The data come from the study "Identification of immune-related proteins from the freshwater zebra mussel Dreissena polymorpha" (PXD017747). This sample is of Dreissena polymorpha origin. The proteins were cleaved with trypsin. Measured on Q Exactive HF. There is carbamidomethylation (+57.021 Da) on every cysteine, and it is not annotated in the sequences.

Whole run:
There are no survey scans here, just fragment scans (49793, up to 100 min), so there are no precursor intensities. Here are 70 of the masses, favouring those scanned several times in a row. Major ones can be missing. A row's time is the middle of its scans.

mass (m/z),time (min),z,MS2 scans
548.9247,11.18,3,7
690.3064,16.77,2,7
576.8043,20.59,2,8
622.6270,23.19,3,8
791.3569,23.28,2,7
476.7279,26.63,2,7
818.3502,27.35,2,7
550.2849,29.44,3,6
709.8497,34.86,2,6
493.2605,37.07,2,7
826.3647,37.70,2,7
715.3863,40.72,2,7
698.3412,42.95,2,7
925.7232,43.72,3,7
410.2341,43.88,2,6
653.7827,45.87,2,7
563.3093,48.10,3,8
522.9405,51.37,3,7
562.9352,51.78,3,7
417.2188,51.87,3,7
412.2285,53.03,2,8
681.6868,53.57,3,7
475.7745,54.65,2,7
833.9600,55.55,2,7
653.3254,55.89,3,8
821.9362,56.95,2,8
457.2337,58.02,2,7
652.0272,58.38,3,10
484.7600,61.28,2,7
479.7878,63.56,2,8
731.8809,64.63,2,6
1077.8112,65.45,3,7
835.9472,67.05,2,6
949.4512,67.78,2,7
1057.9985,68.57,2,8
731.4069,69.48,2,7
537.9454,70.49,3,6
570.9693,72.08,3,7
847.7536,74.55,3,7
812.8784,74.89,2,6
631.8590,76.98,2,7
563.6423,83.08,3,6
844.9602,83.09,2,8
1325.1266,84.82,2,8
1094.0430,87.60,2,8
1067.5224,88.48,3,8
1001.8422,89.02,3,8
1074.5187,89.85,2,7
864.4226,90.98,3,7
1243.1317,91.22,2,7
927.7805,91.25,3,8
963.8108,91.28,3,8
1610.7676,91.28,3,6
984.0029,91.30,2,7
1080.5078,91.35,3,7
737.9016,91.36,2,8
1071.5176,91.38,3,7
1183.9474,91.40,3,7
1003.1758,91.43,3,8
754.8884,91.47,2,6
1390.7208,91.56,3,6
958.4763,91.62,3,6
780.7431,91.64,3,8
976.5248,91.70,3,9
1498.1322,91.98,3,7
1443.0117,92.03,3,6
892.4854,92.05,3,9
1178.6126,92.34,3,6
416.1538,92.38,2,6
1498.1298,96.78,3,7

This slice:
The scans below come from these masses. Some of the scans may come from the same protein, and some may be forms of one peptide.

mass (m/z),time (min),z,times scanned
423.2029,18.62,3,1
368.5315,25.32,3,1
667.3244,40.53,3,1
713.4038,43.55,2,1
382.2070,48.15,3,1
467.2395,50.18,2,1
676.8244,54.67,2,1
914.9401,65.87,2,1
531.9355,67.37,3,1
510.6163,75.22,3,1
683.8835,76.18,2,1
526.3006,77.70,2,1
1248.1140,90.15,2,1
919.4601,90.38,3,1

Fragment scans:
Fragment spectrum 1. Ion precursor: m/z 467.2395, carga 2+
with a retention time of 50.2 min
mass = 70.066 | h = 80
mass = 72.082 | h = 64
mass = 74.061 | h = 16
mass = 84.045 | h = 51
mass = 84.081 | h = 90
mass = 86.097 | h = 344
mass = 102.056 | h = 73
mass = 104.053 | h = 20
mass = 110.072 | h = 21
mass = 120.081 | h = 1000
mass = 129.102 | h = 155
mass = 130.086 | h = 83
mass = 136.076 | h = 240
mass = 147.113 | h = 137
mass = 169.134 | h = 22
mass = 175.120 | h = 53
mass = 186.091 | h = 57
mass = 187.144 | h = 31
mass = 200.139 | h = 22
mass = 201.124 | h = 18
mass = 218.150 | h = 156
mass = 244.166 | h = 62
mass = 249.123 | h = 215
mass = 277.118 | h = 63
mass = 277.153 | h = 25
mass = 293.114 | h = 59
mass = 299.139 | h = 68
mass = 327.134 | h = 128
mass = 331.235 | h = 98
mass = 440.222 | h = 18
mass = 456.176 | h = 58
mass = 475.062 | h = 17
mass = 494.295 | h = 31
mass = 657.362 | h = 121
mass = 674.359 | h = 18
Matched peaks:
y1 147.113
y2 218.150
y3 331.235
y4 494.295
y5 657.362
b2 277.118
y1-H2O 129.102
y1-NH3 130.086
y2-H2O 200.139
y2-NH3 201.124
a2 249.123
internal YI 277.153
internal EY 293.114
internal YY-CO 299.139
internal YY 327.134
internal EYY 456.176
imm E-H2O 84.045
imm K-NH3 84.081
imm L/I 86.097
imm E 102.056
imm F 120.081
imm Y 136.076
Call: FEYYIAK (prob. 99%)
From: Cadherin (DPMN_007529, A0A9D4MXI7)

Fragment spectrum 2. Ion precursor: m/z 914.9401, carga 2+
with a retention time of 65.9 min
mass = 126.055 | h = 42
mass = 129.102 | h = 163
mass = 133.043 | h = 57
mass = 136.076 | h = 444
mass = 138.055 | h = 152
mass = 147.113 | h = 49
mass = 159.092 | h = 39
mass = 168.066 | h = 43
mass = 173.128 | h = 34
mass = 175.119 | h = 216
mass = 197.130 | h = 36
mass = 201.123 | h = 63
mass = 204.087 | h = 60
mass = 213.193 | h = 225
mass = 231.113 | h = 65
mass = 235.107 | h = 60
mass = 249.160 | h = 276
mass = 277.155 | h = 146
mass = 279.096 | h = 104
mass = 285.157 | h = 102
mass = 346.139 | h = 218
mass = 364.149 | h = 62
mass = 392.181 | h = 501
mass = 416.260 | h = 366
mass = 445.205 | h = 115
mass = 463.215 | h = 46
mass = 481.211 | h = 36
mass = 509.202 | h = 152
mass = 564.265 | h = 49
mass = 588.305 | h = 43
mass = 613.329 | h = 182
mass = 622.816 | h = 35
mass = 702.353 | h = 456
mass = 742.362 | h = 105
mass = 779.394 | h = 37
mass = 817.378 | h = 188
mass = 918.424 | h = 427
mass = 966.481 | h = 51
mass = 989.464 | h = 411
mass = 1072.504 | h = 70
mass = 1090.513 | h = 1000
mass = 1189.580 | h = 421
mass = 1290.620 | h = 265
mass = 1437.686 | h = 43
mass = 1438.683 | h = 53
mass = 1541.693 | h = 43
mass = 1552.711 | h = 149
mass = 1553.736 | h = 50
Matched peaks:
y1 175.119
y3 416.260
y5 588.305
y6 702.353
y7 817.378
y8 918.424
y9 989.464
y10 1090.513
y11 1189.580
y12 1290.620
y13 1437.686
y14 1552.711
b2 277.155
b3 392.181
y10-H2O 1072.504
a2 249.160
internal TV-CO 173.128
internal TV 201.123
internal YD 279.096
internal DFT-H2O 346.139
internal DFT 364.149
internal DFTV 463.215
imm Y 136.076
y13 iso1 1438.683
Call: LYDFTVTATDNGDIQR (prob. 99%)
From: Cadherin (DPMN_007529, A0A9D4MXI7)

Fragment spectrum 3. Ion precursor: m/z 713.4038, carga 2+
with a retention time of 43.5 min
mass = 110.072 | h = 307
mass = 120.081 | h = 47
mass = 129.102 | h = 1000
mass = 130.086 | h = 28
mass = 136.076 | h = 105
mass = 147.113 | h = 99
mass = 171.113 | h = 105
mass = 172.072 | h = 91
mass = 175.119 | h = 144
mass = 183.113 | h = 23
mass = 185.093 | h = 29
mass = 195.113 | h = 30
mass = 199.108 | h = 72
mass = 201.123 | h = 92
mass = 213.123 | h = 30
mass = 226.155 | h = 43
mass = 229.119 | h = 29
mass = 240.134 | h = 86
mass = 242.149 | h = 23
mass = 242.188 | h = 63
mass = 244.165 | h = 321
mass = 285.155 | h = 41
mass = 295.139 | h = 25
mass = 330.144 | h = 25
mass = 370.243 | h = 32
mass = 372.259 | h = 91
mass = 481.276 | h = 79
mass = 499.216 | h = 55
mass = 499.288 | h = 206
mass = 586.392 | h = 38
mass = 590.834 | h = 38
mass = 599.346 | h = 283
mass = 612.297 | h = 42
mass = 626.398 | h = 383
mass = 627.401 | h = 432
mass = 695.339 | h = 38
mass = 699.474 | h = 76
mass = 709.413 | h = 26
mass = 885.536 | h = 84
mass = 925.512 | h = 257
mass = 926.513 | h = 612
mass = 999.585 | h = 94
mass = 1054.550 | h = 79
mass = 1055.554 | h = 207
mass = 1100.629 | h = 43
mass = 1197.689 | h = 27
Matched peaks:
y1 147.113
y2 244.165
y3 372.259
y5 586.392
y6 699.474
y8 885.536
y9 999.585
y10 1100.629
y11 1197.689
y11++ 599.346
b2 229.119
b10 1054.550
y1-H2O 129.102
y1-NH3 130.086
y2-H2O 226.155
y11-NH3++ 590.834
a2 201.123
internal PTNGE 499.216
internal PTNGEI 612.297
Call: IDPTNGEITLKPK (prob. 99%)
From: Cadherin (DPMN_007529, A0A9D4MXI7)
Likely co-fragmented peptide: AGLKEPSDPLVAAR (2+), giving y1 175.119, b3 242.149, b4 370.243, b5 499.288, y6 626.398, y9 925.512

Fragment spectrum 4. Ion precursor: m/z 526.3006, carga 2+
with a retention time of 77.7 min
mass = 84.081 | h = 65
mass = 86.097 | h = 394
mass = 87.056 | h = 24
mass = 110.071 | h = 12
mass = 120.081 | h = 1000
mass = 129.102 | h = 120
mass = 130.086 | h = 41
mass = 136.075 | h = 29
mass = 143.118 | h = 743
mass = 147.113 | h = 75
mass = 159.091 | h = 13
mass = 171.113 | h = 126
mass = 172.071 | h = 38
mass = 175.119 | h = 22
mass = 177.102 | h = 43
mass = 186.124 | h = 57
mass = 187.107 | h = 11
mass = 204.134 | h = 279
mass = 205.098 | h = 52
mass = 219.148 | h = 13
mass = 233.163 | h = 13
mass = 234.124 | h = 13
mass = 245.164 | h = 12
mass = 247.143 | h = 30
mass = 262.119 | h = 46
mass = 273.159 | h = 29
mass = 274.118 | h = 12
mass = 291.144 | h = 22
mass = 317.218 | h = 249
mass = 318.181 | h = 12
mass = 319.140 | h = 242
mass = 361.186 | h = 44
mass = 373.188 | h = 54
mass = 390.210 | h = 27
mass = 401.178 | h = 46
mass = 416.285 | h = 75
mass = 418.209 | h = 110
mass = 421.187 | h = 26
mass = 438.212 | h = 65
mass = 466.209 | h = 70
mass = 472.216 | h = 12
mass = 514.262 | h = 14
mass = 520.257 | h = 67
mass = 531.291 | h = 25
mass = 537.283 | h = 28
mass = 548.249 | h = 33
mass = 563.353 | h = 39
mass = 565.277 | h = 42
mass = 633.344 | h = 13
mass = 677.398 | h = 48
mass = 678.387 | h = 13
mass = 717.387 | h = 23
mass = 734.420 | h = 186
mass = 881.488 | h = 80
Matched peaks:
y1 147.113
y2 204.134
y3 317.218
y4 416.285
y5 563.353
y6 677.398
y7 734.420
y8 881.488
b2 171.113
b3 318.181
y1-H2O 129.102
y1-NH3 130.086
y2-H2O 186.124
y2-NH3 187.107
y7-NH3 717.387
b5-NH3 472.216
a2 143.118
internal GN 172.071
internal FG-CO 177.102
internal FG 205.098
internal FV-CO 219.148
internal NF-CO 234.124
internal FV 247.143
internal NF 262.119
internal FGN 319.140
internal NFV 361.186
internal GNFV 418.209
internal FGNF 466.209
imm K-NH3 84.081
imm L/I 86.097
imm N 87.056
imm F 120.081
Call: GLFGNFVIGK (prob. 99%)
From: Cadherin (DPMN_007529, A0A9D4MXI7)

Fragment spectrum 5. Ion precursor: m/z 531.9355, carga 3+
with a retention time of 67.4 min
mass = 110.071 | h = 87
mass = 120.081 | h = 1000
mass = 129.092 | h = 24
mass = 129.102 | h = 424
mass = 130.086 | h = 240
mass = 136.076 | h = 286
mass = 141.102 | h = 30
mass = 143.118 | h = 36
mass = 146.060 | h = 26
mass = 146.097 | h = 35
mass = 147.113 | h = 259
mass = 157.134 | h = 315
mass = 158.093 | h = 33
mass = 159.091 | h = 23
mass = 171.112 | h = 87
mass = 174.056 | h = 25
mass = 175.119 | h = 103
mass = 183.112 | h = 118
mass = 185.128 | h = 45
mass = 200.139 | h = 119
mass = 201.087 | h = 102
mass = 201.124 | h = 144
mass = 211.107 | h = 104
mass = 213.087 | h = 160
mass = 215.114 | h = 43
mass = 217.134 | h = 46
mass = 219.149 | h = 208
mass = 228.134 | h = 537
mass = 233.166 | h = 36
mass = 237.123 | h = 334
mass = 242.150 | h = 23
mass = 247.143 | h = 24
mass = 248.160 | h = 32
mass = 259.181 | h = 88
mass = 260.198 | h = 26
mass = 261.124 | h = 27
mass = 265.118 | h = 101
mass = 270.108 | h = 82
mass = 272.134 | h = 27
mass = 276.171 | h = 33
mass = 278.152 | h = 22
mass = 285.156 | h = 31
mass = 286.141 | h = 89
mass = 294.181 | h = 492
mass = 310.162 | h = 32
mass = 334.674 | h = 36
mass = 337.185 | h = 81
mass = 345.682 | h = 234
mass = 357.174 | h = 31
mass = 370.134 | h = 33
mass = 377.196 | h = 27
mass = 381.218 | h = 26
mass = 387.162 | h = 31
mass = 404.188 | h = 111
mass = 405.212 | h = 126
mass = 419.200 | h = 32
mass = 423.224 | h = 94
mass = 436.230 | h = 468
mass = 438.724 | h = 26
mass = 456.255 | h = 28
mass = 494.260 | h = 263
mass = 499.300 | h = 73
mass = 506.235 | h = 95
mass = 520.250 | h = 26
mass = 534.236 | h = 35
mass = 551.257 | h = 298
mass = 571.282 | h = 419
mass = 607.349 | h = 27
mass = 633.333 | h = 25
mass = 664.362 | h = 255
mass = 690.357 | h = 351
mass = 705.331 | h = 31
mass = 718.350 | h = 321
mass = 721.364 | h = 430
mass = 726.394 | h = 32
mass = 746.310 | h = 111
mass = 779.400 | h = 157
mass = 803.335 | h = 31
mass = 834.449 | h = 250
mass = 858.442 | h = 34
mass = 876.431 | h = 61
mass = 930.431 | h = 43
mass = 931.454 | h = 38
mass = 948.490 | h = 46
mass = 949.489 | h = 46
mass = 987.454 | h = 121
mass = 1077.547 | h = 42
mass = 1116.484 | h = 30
Matched peaks:
y1 147.113
y2 294.181
y3 423.224
y4 494.260
y5 607.349
y6 664.362
y7 779.400
y8 876.431
y8++ 438.724
y12++ 705.331
b2 185.128
b4 456.255
b5 571.282
b5++ 286.141
b6 718.350
b8 930.431
b9 987.454
y1-H2O 129.102
y1-NH3 130.086
y2-H2O 276.171
y3-H2O 405.212
y8-H2O 858.442
a2 157.134
a6 690.357
internal GLA 242.150
internal PDG 270.108
internal DGLA 357.174
internal DRD 387.162
internal RDF 419.200
imm F 120.081
Call: ALDRDFPDGLAEFK (prob. 99%)
From: Cadherin (DPMN_007529, A0A9D4MXI7)

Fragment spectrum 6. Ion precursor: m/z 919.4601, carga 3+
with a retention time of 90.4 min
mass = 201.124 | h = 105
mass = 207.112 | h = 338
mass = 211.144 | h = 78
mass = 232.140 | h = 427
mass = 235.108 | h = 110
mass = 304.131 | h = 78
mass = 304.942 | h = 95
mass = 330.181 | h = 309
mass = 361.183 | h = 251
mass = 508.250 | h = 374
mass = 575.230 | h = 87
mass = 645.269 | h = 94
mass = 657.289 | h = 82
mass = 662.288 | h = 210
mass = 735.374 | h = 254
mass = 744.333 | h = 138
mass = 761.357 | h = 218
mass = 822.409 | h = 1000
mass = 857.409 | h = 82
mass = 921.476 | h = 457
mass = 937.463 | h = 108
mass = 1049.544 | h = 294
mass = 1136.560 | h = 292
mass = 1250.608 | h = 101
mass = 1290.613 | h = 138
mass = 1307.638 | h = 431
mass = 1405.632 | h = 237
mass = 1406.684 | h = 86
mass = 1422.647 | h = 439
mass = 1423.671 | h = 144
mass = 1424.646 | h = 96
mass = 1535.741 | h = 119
Matched peaks:
y2 232.140
y3 361.183
y4 508.250
y6 735.374
y7 822.409
y8 921.476
y9 1049.544
y10 1136.560
y11 1250.608
y12 1307.638
y13 1422.647
y14 1535.741
b2 235.108
b6 662.288
b7 761.357
y12-NH3 1290.613
y13-NH3 1405.632
b7-NH3 744.333
b8-NH3 857.409
a2 207.112
internal SI 201.124
Call: SFQNNAVIFSILDGNSQVSNLFEGR (prob. 99%)
From: Cadherin (DPMN_007529, A0A9D4MXI7)

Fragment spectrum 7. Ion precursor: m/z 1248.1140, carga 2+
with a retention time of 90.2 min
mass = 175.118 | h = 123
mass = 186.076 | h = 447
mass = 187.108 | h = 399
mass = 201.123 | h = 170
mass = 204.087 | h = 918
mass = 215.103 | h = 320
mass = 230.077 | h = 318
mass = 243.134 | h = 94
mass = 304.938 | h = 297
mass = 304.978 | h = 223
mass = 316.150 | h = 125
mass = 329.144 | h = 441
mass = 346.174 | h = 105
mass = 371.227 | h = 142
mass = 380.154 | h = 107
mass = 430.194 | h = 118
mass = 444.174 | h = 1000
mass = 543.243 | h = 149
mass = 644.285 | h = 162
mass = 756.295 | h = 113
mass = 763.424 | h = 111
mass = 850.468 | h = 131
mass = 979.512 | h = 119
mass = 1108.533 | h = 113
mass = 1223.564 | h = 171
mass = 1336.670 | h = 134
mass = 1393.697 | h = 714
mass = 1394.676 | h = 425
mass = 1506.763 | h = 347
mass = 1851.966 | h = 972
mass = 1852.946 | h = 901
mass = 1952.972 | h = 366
Matched peaks:
y6 763.424
y7 850.468
y8 979.512
y9 1108.533
y10 1223.564
y11 1336.670
y12 1393.697
y13 1506.763
y16 1851.966
y17 1952.972
b2 215.103
b3 329.144
b4 444.174
b5 543.243
b6 644.285
y3-H2O 371.227
a2 187.108
internal VT 201.123
internal ND 230.077
internal LE 243.134
internal DVT 316.150
internal PTF 346.174
internal NDVT 430.194
Call: DVNDVTPTFLGIDEESNFLELK (prob. 99%)
From: Cadherin (DPMN_007529, A0A9D4MXI7)

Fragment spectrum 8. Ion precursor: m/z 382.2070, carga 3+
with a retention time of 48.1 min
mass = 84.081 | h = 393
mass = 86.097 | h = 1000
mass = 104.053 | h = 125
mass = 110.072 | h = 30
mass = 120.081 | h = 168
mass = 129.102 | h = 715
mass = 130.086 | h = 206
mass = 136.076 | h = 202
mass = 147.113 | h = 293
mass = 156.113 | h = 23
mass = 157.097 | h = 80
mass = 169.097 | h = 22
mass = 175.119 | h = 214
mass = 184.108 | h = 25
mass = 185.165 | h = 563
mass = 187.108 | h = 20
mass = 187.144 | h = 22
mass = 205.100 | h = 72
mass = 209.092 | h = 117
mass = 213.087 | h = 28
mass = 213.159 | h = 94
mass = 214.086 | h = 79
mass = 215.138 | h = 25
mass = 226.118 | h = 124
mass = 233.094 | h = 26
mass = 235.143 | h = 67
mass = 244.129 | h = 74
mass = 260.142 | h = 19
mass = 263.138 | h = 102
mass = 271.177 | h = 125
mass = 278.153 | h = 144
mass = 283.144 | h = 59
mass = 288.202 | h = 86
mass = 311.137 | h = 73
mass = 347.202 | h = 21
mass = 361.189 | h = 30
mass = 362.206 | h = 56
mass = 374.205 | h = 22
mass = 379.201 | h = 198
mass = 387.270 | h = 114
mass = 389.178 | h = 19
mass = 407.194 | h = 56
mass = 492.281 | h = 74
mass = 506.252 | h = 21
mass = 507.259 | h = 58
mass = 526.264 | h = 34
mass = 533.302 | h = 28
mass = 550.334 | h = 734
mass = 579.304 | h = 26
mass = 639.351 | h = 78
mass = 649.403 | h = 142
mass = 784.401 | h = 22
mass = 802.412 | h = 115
Matched peaks:
y1 147.113
y2 278.153
y3 379.201
y4 492.281
y5 639.351
y6 802.412
b4 506.252
y1-H2O 129.102
y1-NH3 130.086
y2-H2O 260.142
y3-H2O 361.189
y6-H2O 784.401
a2 187.108
internal FLT 362.206
internal DKY 407.194
imm K-NH3 84.081
imm L/I 86.097
imm M 104.053
imm F 120.081
imm Y 136.076
Call: VDKYFLTMK (prob. 98%)
From: Cadherin (DPMN_007529, A0A9D4MXI7)

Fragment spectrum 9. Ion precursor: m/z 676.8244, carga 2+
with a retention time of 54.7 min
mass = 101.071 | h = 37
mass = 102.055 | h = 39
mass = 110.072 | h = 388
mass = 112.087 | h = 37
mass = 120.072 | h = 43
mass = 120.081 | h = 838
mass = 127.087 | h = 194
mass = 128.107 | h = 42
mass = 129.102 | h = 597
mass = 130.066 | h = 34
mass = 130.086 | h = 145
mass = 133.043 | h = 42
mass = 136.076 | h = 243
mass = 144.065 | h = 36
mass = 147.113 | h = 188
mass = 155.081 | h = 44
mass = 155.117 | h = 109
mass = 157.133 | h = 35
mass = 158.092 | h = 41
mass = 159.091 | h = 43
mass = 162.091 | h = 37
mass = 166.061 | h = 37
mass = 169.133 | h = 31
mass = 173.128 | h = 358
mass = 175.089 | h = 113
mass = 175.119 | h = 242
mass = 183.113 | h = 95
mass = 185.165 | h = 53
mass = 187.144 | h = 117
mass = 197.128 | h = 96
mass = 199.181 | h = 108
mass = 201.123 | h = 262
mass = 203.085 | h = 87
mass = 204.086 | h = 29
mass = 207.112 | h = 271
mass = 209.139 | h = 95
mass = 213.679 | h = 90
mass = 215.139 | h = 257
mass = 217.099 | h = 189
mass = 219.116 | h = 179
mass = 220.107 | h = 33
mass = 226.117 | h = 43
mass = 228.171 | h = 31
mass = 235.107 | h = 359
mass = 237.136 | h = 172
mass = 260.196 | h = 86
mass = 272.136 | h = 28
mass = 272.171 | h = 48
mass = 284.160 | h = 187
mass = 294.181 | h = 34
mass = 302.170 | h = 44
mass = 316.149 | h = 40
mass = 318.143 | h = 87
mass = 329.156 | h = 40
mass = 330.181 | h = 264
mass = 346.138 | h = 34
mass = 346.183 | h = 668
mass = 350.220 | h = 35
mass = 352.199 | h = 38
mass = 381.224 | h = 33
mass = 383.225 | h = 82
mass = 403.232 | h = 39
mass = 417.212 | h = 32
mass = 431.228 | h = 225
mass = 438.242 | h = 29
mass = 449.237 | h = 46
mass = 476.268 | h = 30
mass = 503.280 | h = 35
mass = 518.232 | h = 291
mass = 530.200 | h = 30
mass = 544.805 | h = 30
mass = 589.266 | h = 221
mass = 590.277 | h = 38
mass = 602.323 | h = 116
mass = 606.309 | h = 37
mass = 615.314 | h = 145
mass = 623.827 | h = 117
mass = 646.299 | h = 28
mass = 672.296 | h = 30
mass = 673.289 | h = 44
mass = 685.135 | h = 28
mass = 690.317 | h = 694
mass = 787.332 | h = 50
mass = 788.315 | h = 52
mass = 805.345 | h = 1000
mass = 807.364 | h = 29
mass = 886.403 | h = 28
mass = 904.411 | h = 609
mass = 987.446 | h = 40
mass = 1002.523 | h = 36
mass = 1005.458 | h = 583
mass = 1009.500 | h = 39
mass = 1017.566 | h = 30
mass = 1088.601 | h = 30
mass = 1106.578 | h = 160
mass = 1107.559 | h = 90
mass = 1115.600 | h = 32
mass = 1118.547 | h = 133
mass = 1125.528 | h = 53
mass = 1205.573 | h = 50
Matched peaks:
y1 175.119
y3 346.183
y5 518.232
y6 589.266
y7 690.317
y8 805.345
y9 904.411
y10 1005.458
y11 1118.547
y12 1205.573
b2 235.107
b4 449.237
y1-NH3 158.092
y2-NH3 272.136
y3-NH3 329.156
y7-NH3 673.289
y8-H2O 787.332
y8-NH3 788.315
y9-H2O 886.403
y10-H2O 987.446
b2-H2O 217.099
b3-H2O 330.181
b4-H2O 431.228
a2 207.112
internal SL-CO 173.128
internal SL-H2O 183.113
internal LT-CO 187.144
internal LT-H2O 197.128
internal SL 201.123
internal LT 215.139
internal SLT-H2O 284.160
internal SLT 302.170
internal TVD 316.149
imm R-NH3 112.087
imm F 120.081
Call: FSLTVDTAGDGNR (prob. 99%)
From: Cadherin (DPMN_007529, A0A9D4MXI7)

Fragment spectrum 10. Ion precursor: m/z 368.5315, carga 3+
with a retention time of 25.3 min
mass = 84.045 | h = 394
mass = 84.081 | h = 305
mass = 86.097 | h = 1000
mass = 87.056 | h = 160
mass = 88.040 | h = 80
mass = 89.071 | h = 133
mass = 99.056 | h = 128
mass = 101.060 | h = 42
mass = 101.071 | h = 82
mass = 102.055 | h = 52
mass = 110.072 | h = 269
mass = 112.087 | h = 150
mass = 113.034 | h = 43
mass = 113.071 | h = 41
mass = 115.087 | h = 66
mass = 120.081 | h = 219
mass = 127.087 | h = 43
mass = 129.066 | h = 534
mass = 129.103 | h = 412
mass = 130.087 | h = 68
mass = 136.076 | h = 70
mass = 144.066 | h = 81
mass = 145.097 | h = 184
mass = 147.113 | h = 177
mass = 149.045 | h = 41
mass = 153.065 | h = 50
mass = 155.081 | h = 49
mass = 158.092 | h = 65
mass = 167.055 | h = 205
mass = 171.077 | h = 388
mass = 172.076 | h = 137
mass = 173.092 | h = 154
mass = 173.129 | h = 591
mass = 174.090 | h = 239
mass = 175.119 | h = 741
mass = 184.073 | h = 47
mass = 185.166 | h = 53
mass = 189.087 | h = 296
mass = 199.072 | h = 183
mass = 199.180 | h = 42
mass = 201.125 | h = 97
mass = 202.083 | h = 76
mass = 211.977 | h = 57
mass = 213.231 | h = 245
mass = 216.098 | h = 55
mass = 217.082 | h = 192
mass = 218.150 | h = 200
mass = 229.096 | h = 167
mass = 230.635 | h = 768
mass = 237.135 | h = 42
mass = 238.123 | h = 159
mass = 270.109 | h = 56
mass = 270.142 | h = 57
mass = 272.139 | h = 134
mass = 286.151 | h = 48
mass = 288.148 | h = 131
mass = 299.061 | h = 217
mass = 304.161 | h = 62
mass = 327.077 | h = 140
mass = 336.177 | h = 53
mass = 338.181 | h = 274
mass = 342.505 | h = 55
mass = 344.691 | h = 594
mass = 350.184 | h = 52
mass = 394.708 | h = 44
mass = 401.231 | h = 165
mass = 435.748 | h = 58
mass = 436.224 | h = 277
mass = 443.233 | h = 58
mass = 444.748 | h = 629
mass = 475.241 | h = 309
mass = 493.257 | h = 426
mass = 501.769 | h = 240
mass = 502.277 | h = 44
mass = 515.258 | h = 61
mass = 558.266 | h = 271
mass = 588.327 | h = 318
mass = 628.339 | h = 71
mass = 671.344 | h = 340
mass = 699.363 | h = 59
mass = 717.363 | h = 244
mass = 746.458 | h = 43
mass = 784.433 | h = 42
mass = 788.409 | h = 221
Matched peaks:
y1 175.119
y2 304.161
y3++ 230.635
y4++ 288.148
y5++ 344.691
y6++ 401.231
y7++ 444.748
y8++ 501.769
b2 216.098
y1-NH3 158.092
y2-H2O 286.151
y3-NH3 443.233
y4-NH3 558.266
y5-NH3 671.344
y5-NH3++ 336.177
y6-NH3 784.433
y8-NH3++ 493.257
b2-NH3 199.072
imm E-H2O 84.045
imm L/I 86.097
imm N 87.056
imm D 88.040
imm E 102.055
imm R-NH3 112.087
Call: TNSILDRER (prob. 99%)
From: Cadherin (DPMN_007529, A0A9D4MXI7)

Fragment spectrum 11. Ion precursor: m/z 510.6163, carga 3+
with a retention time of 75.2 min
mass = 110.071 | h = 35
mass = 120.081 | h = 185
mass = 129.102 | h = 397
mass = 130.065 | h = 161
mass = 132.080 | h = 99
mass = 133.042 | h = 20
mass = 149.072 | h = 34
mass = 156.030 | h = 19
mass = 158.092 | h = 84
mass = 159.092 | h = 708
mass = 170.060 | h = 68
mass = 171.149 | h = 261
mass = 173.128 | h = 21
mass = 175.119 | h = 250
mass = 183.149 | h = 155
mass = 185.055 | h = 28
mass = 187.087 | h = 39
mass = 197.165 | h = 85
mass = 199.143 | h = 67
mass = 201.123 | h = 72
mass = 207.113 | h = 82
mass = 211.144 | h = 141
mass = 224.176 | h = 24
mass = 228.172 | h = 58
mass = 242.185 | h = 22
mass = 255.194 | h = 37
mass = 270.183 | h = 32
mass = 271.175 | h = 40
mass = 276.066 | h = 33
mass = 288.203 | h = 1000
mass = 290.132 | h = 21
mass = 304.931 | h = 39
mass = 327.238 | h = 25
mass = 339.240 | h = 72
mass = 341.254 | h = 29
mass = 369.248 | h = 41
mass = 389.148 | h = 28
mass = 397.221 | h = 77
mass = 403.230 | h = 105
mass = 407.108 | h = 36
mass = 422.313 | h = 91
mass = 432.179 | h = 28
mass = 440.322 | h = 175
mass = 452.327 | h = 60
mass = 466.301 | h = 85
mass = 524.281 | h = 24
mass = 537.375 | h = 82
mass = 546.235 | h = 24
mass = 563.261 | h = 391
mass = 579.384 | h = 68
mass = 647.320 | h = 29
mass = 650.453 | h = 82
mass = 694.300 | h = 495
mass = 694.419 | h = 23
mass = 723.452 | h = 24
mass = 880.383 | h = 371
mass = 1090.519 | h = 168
Matched peaks:
y1 175.119
y2 288.203
y3 403.230
y4 563.261
y5 694.300
y6 880.383
y8 1090.519
b2 199.143
b3 327.238
b4 440.322
b5 537.375
b6 650.453
y1-NH3 158.092
y2-NH3 271.175
y4-NH3 546.235
y6-NH3++ 432.179
b4-H2O 422.313
a2 171.149
internal LP-CO 183.149
internal LP 211.144
internal VK 228.172
internal KL 242.185
internal CD 276.066
internal KLP 339.240
internal VKL 341.254
internal CDL 389.148
internal PIW 397.221
internal MCD 407.108
imm C(cam) 133.042
imm W 159.092
Call: VVKLPIWMCDLR (prob. 99%)
From: Cadherin (DPMN_007529, A0A9D4MXI7)

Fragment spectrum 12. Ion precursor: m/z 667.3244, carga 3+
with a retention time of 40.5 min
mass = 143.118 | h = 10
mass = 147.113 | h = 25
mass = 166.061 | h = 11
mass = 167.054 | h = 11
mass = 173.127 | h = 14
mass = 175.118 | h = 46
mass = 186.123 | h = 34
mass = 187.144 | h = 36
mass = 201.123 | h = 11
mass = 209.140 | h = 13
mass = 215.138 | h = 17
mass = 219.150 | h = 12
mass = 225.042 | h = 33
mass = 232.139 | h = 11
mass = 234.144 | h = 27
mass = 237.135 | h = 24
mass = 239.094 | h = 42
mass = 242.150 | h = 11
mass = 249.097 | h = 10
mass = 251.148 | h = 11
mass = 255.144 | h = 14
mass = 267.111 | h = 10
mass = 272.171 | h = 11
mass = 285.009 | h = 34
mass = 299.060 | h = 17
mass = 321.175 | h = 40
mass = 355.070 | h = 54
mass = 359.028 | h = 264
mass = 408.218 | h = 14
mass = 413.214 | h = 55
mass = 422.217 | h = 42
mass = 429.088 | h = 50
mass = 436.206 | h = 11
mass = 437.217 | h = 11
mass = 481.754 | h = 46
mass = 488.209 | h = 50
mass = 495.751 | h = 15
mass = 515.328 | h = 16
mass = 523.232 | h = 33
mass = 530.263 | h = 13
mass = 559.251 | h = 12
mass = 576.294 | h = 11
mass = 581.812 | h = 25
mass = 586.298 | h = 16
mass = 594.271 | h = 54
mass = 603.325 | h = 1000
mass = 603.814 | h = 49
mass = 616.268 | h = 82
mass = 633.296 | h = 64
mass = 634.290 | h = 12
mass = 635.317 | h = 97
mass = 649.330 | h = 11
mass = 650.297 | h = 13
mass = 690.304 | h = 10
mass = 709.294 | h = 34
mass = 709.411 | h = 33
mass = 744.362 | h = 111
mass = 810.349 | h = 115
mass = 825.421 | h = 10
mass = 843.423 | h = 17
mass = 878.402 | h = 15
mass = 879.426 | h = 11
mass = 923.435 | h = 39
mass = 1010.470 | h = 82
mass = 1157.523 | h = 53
Matched peaks:
y1 147.113
y2 234.144
y3 321.175
y4 436.206
y5 523.232
y6 594.271
y7 709.294
y8 810.349
y9 923.435
y10 1010.470
y11 1157.523
b4 488.209
b5 559.251
b6 616.268
b7 744.362
b8 843.423
b8++ 422.217
b9++ 495.751
b8-H2O 825.421
b8-H2O++ 413.214
b10-H2O++ 530.263
Call: TRDDAGKVFSITDASDSSK (prob. 99%)
From: Cadherin (DPMN_007529, A0A9D4MXI7)

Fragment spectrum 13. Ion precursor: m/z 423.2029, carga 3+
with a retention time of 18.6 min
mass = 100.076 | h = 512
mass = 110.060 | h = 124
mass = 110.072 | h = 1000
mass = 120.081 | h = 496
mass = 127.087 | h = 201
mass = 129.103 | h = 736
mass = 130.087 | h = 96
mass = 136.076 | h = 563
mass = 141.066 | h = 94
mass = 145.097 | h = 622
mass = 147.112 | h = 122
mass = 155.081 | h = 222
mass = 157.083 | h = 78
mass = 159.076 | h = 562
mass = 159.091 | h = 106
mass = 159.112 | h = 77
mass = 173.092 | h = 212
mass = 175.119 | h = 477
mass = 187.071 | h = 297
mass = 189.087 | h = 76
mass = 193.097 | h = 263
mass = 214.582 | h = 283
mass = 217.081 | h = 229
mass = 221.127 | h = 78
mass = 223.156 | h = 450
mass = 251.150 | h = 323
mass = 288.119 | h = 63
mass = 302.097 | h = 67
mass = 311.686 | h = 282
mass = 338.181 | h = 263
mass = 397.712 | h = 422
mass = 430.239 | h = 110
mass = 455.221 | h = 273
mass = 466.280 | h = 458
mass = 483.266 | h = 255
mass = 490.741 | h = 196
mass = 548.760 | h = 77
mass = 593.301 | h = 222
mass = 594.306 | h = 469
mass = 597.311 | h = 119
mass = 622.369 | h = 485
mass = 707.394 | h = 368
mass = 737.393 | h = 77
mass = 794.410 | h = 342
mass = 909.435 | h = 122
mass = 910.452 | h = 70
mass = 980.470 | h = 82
Matched peaks:
y1 175.119
y2 338.181
y3 466.280
y5 622.369
y5++ 311.686
y6 737.393
y7 794.410
y7++ 397.712
y8 909.435
y8++ 455.221
y9 980.470
y9++ 490.741
b2 173.092
b3 288.119
b2-H2O 155.081
a2 145.097
internal DAD 302.097
imm Y 136.076
Call: ATDADGDGVKYR (prob. 99%)
From: Cadherin (DPMN_007529, A0A9D4MXI7)

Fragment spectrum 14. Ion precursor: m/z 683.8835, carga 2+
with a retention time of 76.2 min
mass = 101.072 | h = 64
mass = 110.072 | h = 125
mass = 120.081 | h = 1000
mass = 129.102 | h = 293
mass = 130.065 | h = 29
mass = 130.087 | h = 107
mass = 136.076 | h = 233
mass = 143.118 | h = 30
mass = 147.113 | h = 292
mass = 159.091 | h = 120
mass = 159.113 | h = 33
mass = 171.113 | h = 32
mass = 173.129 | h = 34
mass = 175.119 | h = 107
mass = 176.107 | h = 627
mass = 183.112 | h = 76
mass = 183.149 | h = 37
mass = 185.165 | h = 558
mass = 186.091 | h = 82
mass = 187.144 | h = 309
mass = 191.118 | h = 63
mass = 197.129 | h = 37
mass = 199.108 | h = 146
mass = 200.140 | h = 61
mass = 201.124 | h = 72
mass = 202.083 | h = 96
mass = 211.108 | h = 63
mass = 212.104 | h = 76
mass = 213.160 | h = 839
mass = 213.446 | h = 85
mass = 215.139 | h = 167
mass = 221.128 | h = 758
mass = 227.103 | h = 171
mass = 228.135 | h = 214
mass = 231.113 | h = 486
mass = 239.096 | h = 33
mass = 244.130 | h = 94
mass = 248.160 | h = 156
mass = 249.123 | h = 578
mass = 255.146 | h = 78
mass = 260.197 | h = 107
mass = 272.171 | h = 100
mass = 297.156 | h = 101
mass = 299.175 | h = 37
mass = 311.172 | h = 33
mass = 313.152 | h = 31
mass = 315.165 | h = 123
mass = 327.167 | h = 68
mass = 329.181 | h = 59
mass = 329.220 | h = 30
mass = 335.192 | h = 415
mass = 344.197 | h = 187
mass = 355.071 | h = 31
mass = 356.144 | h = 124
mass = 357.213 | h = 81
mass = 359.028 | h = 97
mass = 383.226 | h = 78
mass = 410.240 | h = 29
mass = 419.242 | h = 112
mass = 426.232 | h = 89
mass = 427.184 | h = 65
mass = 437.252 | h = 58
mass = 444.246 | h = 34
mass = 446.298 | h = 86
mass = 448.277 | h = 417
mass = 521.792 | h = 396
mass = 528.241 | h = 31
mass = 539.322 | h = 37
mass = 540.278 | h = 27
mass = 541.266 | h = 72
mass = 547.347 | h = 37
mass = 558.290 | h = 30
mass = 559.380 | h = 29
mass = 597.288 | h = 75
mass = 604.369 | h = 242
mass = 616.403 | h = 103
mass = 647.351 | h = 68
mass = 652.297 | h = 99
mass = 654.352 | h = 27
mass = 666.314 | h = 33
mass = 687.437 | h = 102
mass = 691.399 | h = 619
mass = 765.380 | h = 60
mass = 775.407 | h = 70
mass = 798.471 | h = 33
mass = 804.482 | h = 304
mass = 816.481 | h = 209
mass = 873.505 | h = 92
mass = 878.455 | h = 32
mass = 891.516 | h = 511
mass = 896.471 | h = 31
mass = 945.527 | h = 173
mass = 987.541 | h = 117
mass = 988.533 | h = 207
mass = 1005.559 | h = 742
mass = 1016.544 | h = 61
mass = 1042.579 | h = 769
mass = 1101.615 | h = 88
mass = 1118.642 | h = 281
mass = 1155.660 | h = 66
Matched peaks:
y1 147.113
y2 248.160
y3 335.192
y4 448.277
y5 547.347
y6 604.369
y7 691.399
y8 804.482
y9 891.516
y10 1005.559
y11 1118.642
b2 249.123
y1-H2O 129.102
y1-NH3 130.087
y9-H2O 873.505
y9-H2O++ 437.252
y10-H2O 987.541
y10-NH3 988.533
b2-H2O 231.113
b3-H2O 344.197
a2 221.128
internal SL-CO 173.129
internal SL-H2O 183.112
internal TI-CO 187.144
internal TI-H2O 197.129
internal IN-CO 200.140
internal SL 201.124
internal NS 202.083
internal TI 215.139
internal IN 228.135
internal SGV 244.130
internal INS-H2O 297.156
internal TIN-H2O 311.172
internal INS 315.165
internal TIN 329.181
internal LSGV 357.213
imm F 120.081
Call: FTINSLSGVLSTK (prob. 99%)
From: a variant or close relative of Cadherin (DPMN_007529, A0A9D4MXI7)
Likely co-fragmented peptide: VLIPEEAGLSVLK (2+), giving b2 213.160, y2 260.197, y4 446.298, y5 559.380, y6 616.403, y7 687.437, y8 816.481, y9 945.527, y10 1042.579, y11 1155.660

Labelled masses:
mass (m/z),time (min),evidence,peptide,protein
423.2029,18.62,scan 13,ATDADGDGVKYR,Cadherin (A0A9D4MXI7)
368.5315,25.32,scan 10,TNSILDRER,Cadherin (A0A9D4MXI7)
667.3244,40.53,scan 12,TRDDAGKVFSITDASDSSK,Cadherin (A0A9D4MXI7)
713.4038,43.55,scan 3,IDPTNGEITLKPK,Cadherin (A0A9D4MXI7)
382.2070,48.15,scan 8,VDKYFLTMK,Cadherin (A0A9D4MXI7)
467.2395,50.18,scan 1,FEYYIAK,Cadherin (A0A9D4MXI7)
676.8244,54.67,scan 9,FSLTVDTAGDGNR,Cadherin (A0A9D4MXI7)
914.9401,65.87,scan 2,LYDFTVTATDNGDIQR,Cadherin (A0A9D4MXI7)
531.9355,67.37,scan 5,ALDRDFPDGLAEFK,Cadherin (A0A9D4MXI7)
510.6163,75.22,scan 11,VVKLPIWMCDLR,Cadherin (A0A9D4MXI7)
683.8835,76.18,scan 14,FTINSLSGVLSTK,a variant or close relative of Cadherin (A0A9D4MXI7)
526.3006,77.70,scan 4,GLFGNFVIGK,Cadherin (A0A9D4MXI7)
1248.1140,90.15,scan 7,DVNDVTPTFLGIDEESNFLELK,Cadherin (A0A9D4MXI7)
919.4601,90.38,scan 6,SFQNNAVIFSILDGNSQVSNLFEGR,Cadherin (A0A9D4MXI7)

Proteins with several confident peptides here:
- Scans 1, 2, 3, 4, 5, 6, 7, 8, 9, 10, 11, 12, 13 and 14: 14 peptides of Cadherin (DPMN_007529, A0A9D4MXI7) or of its close relatives.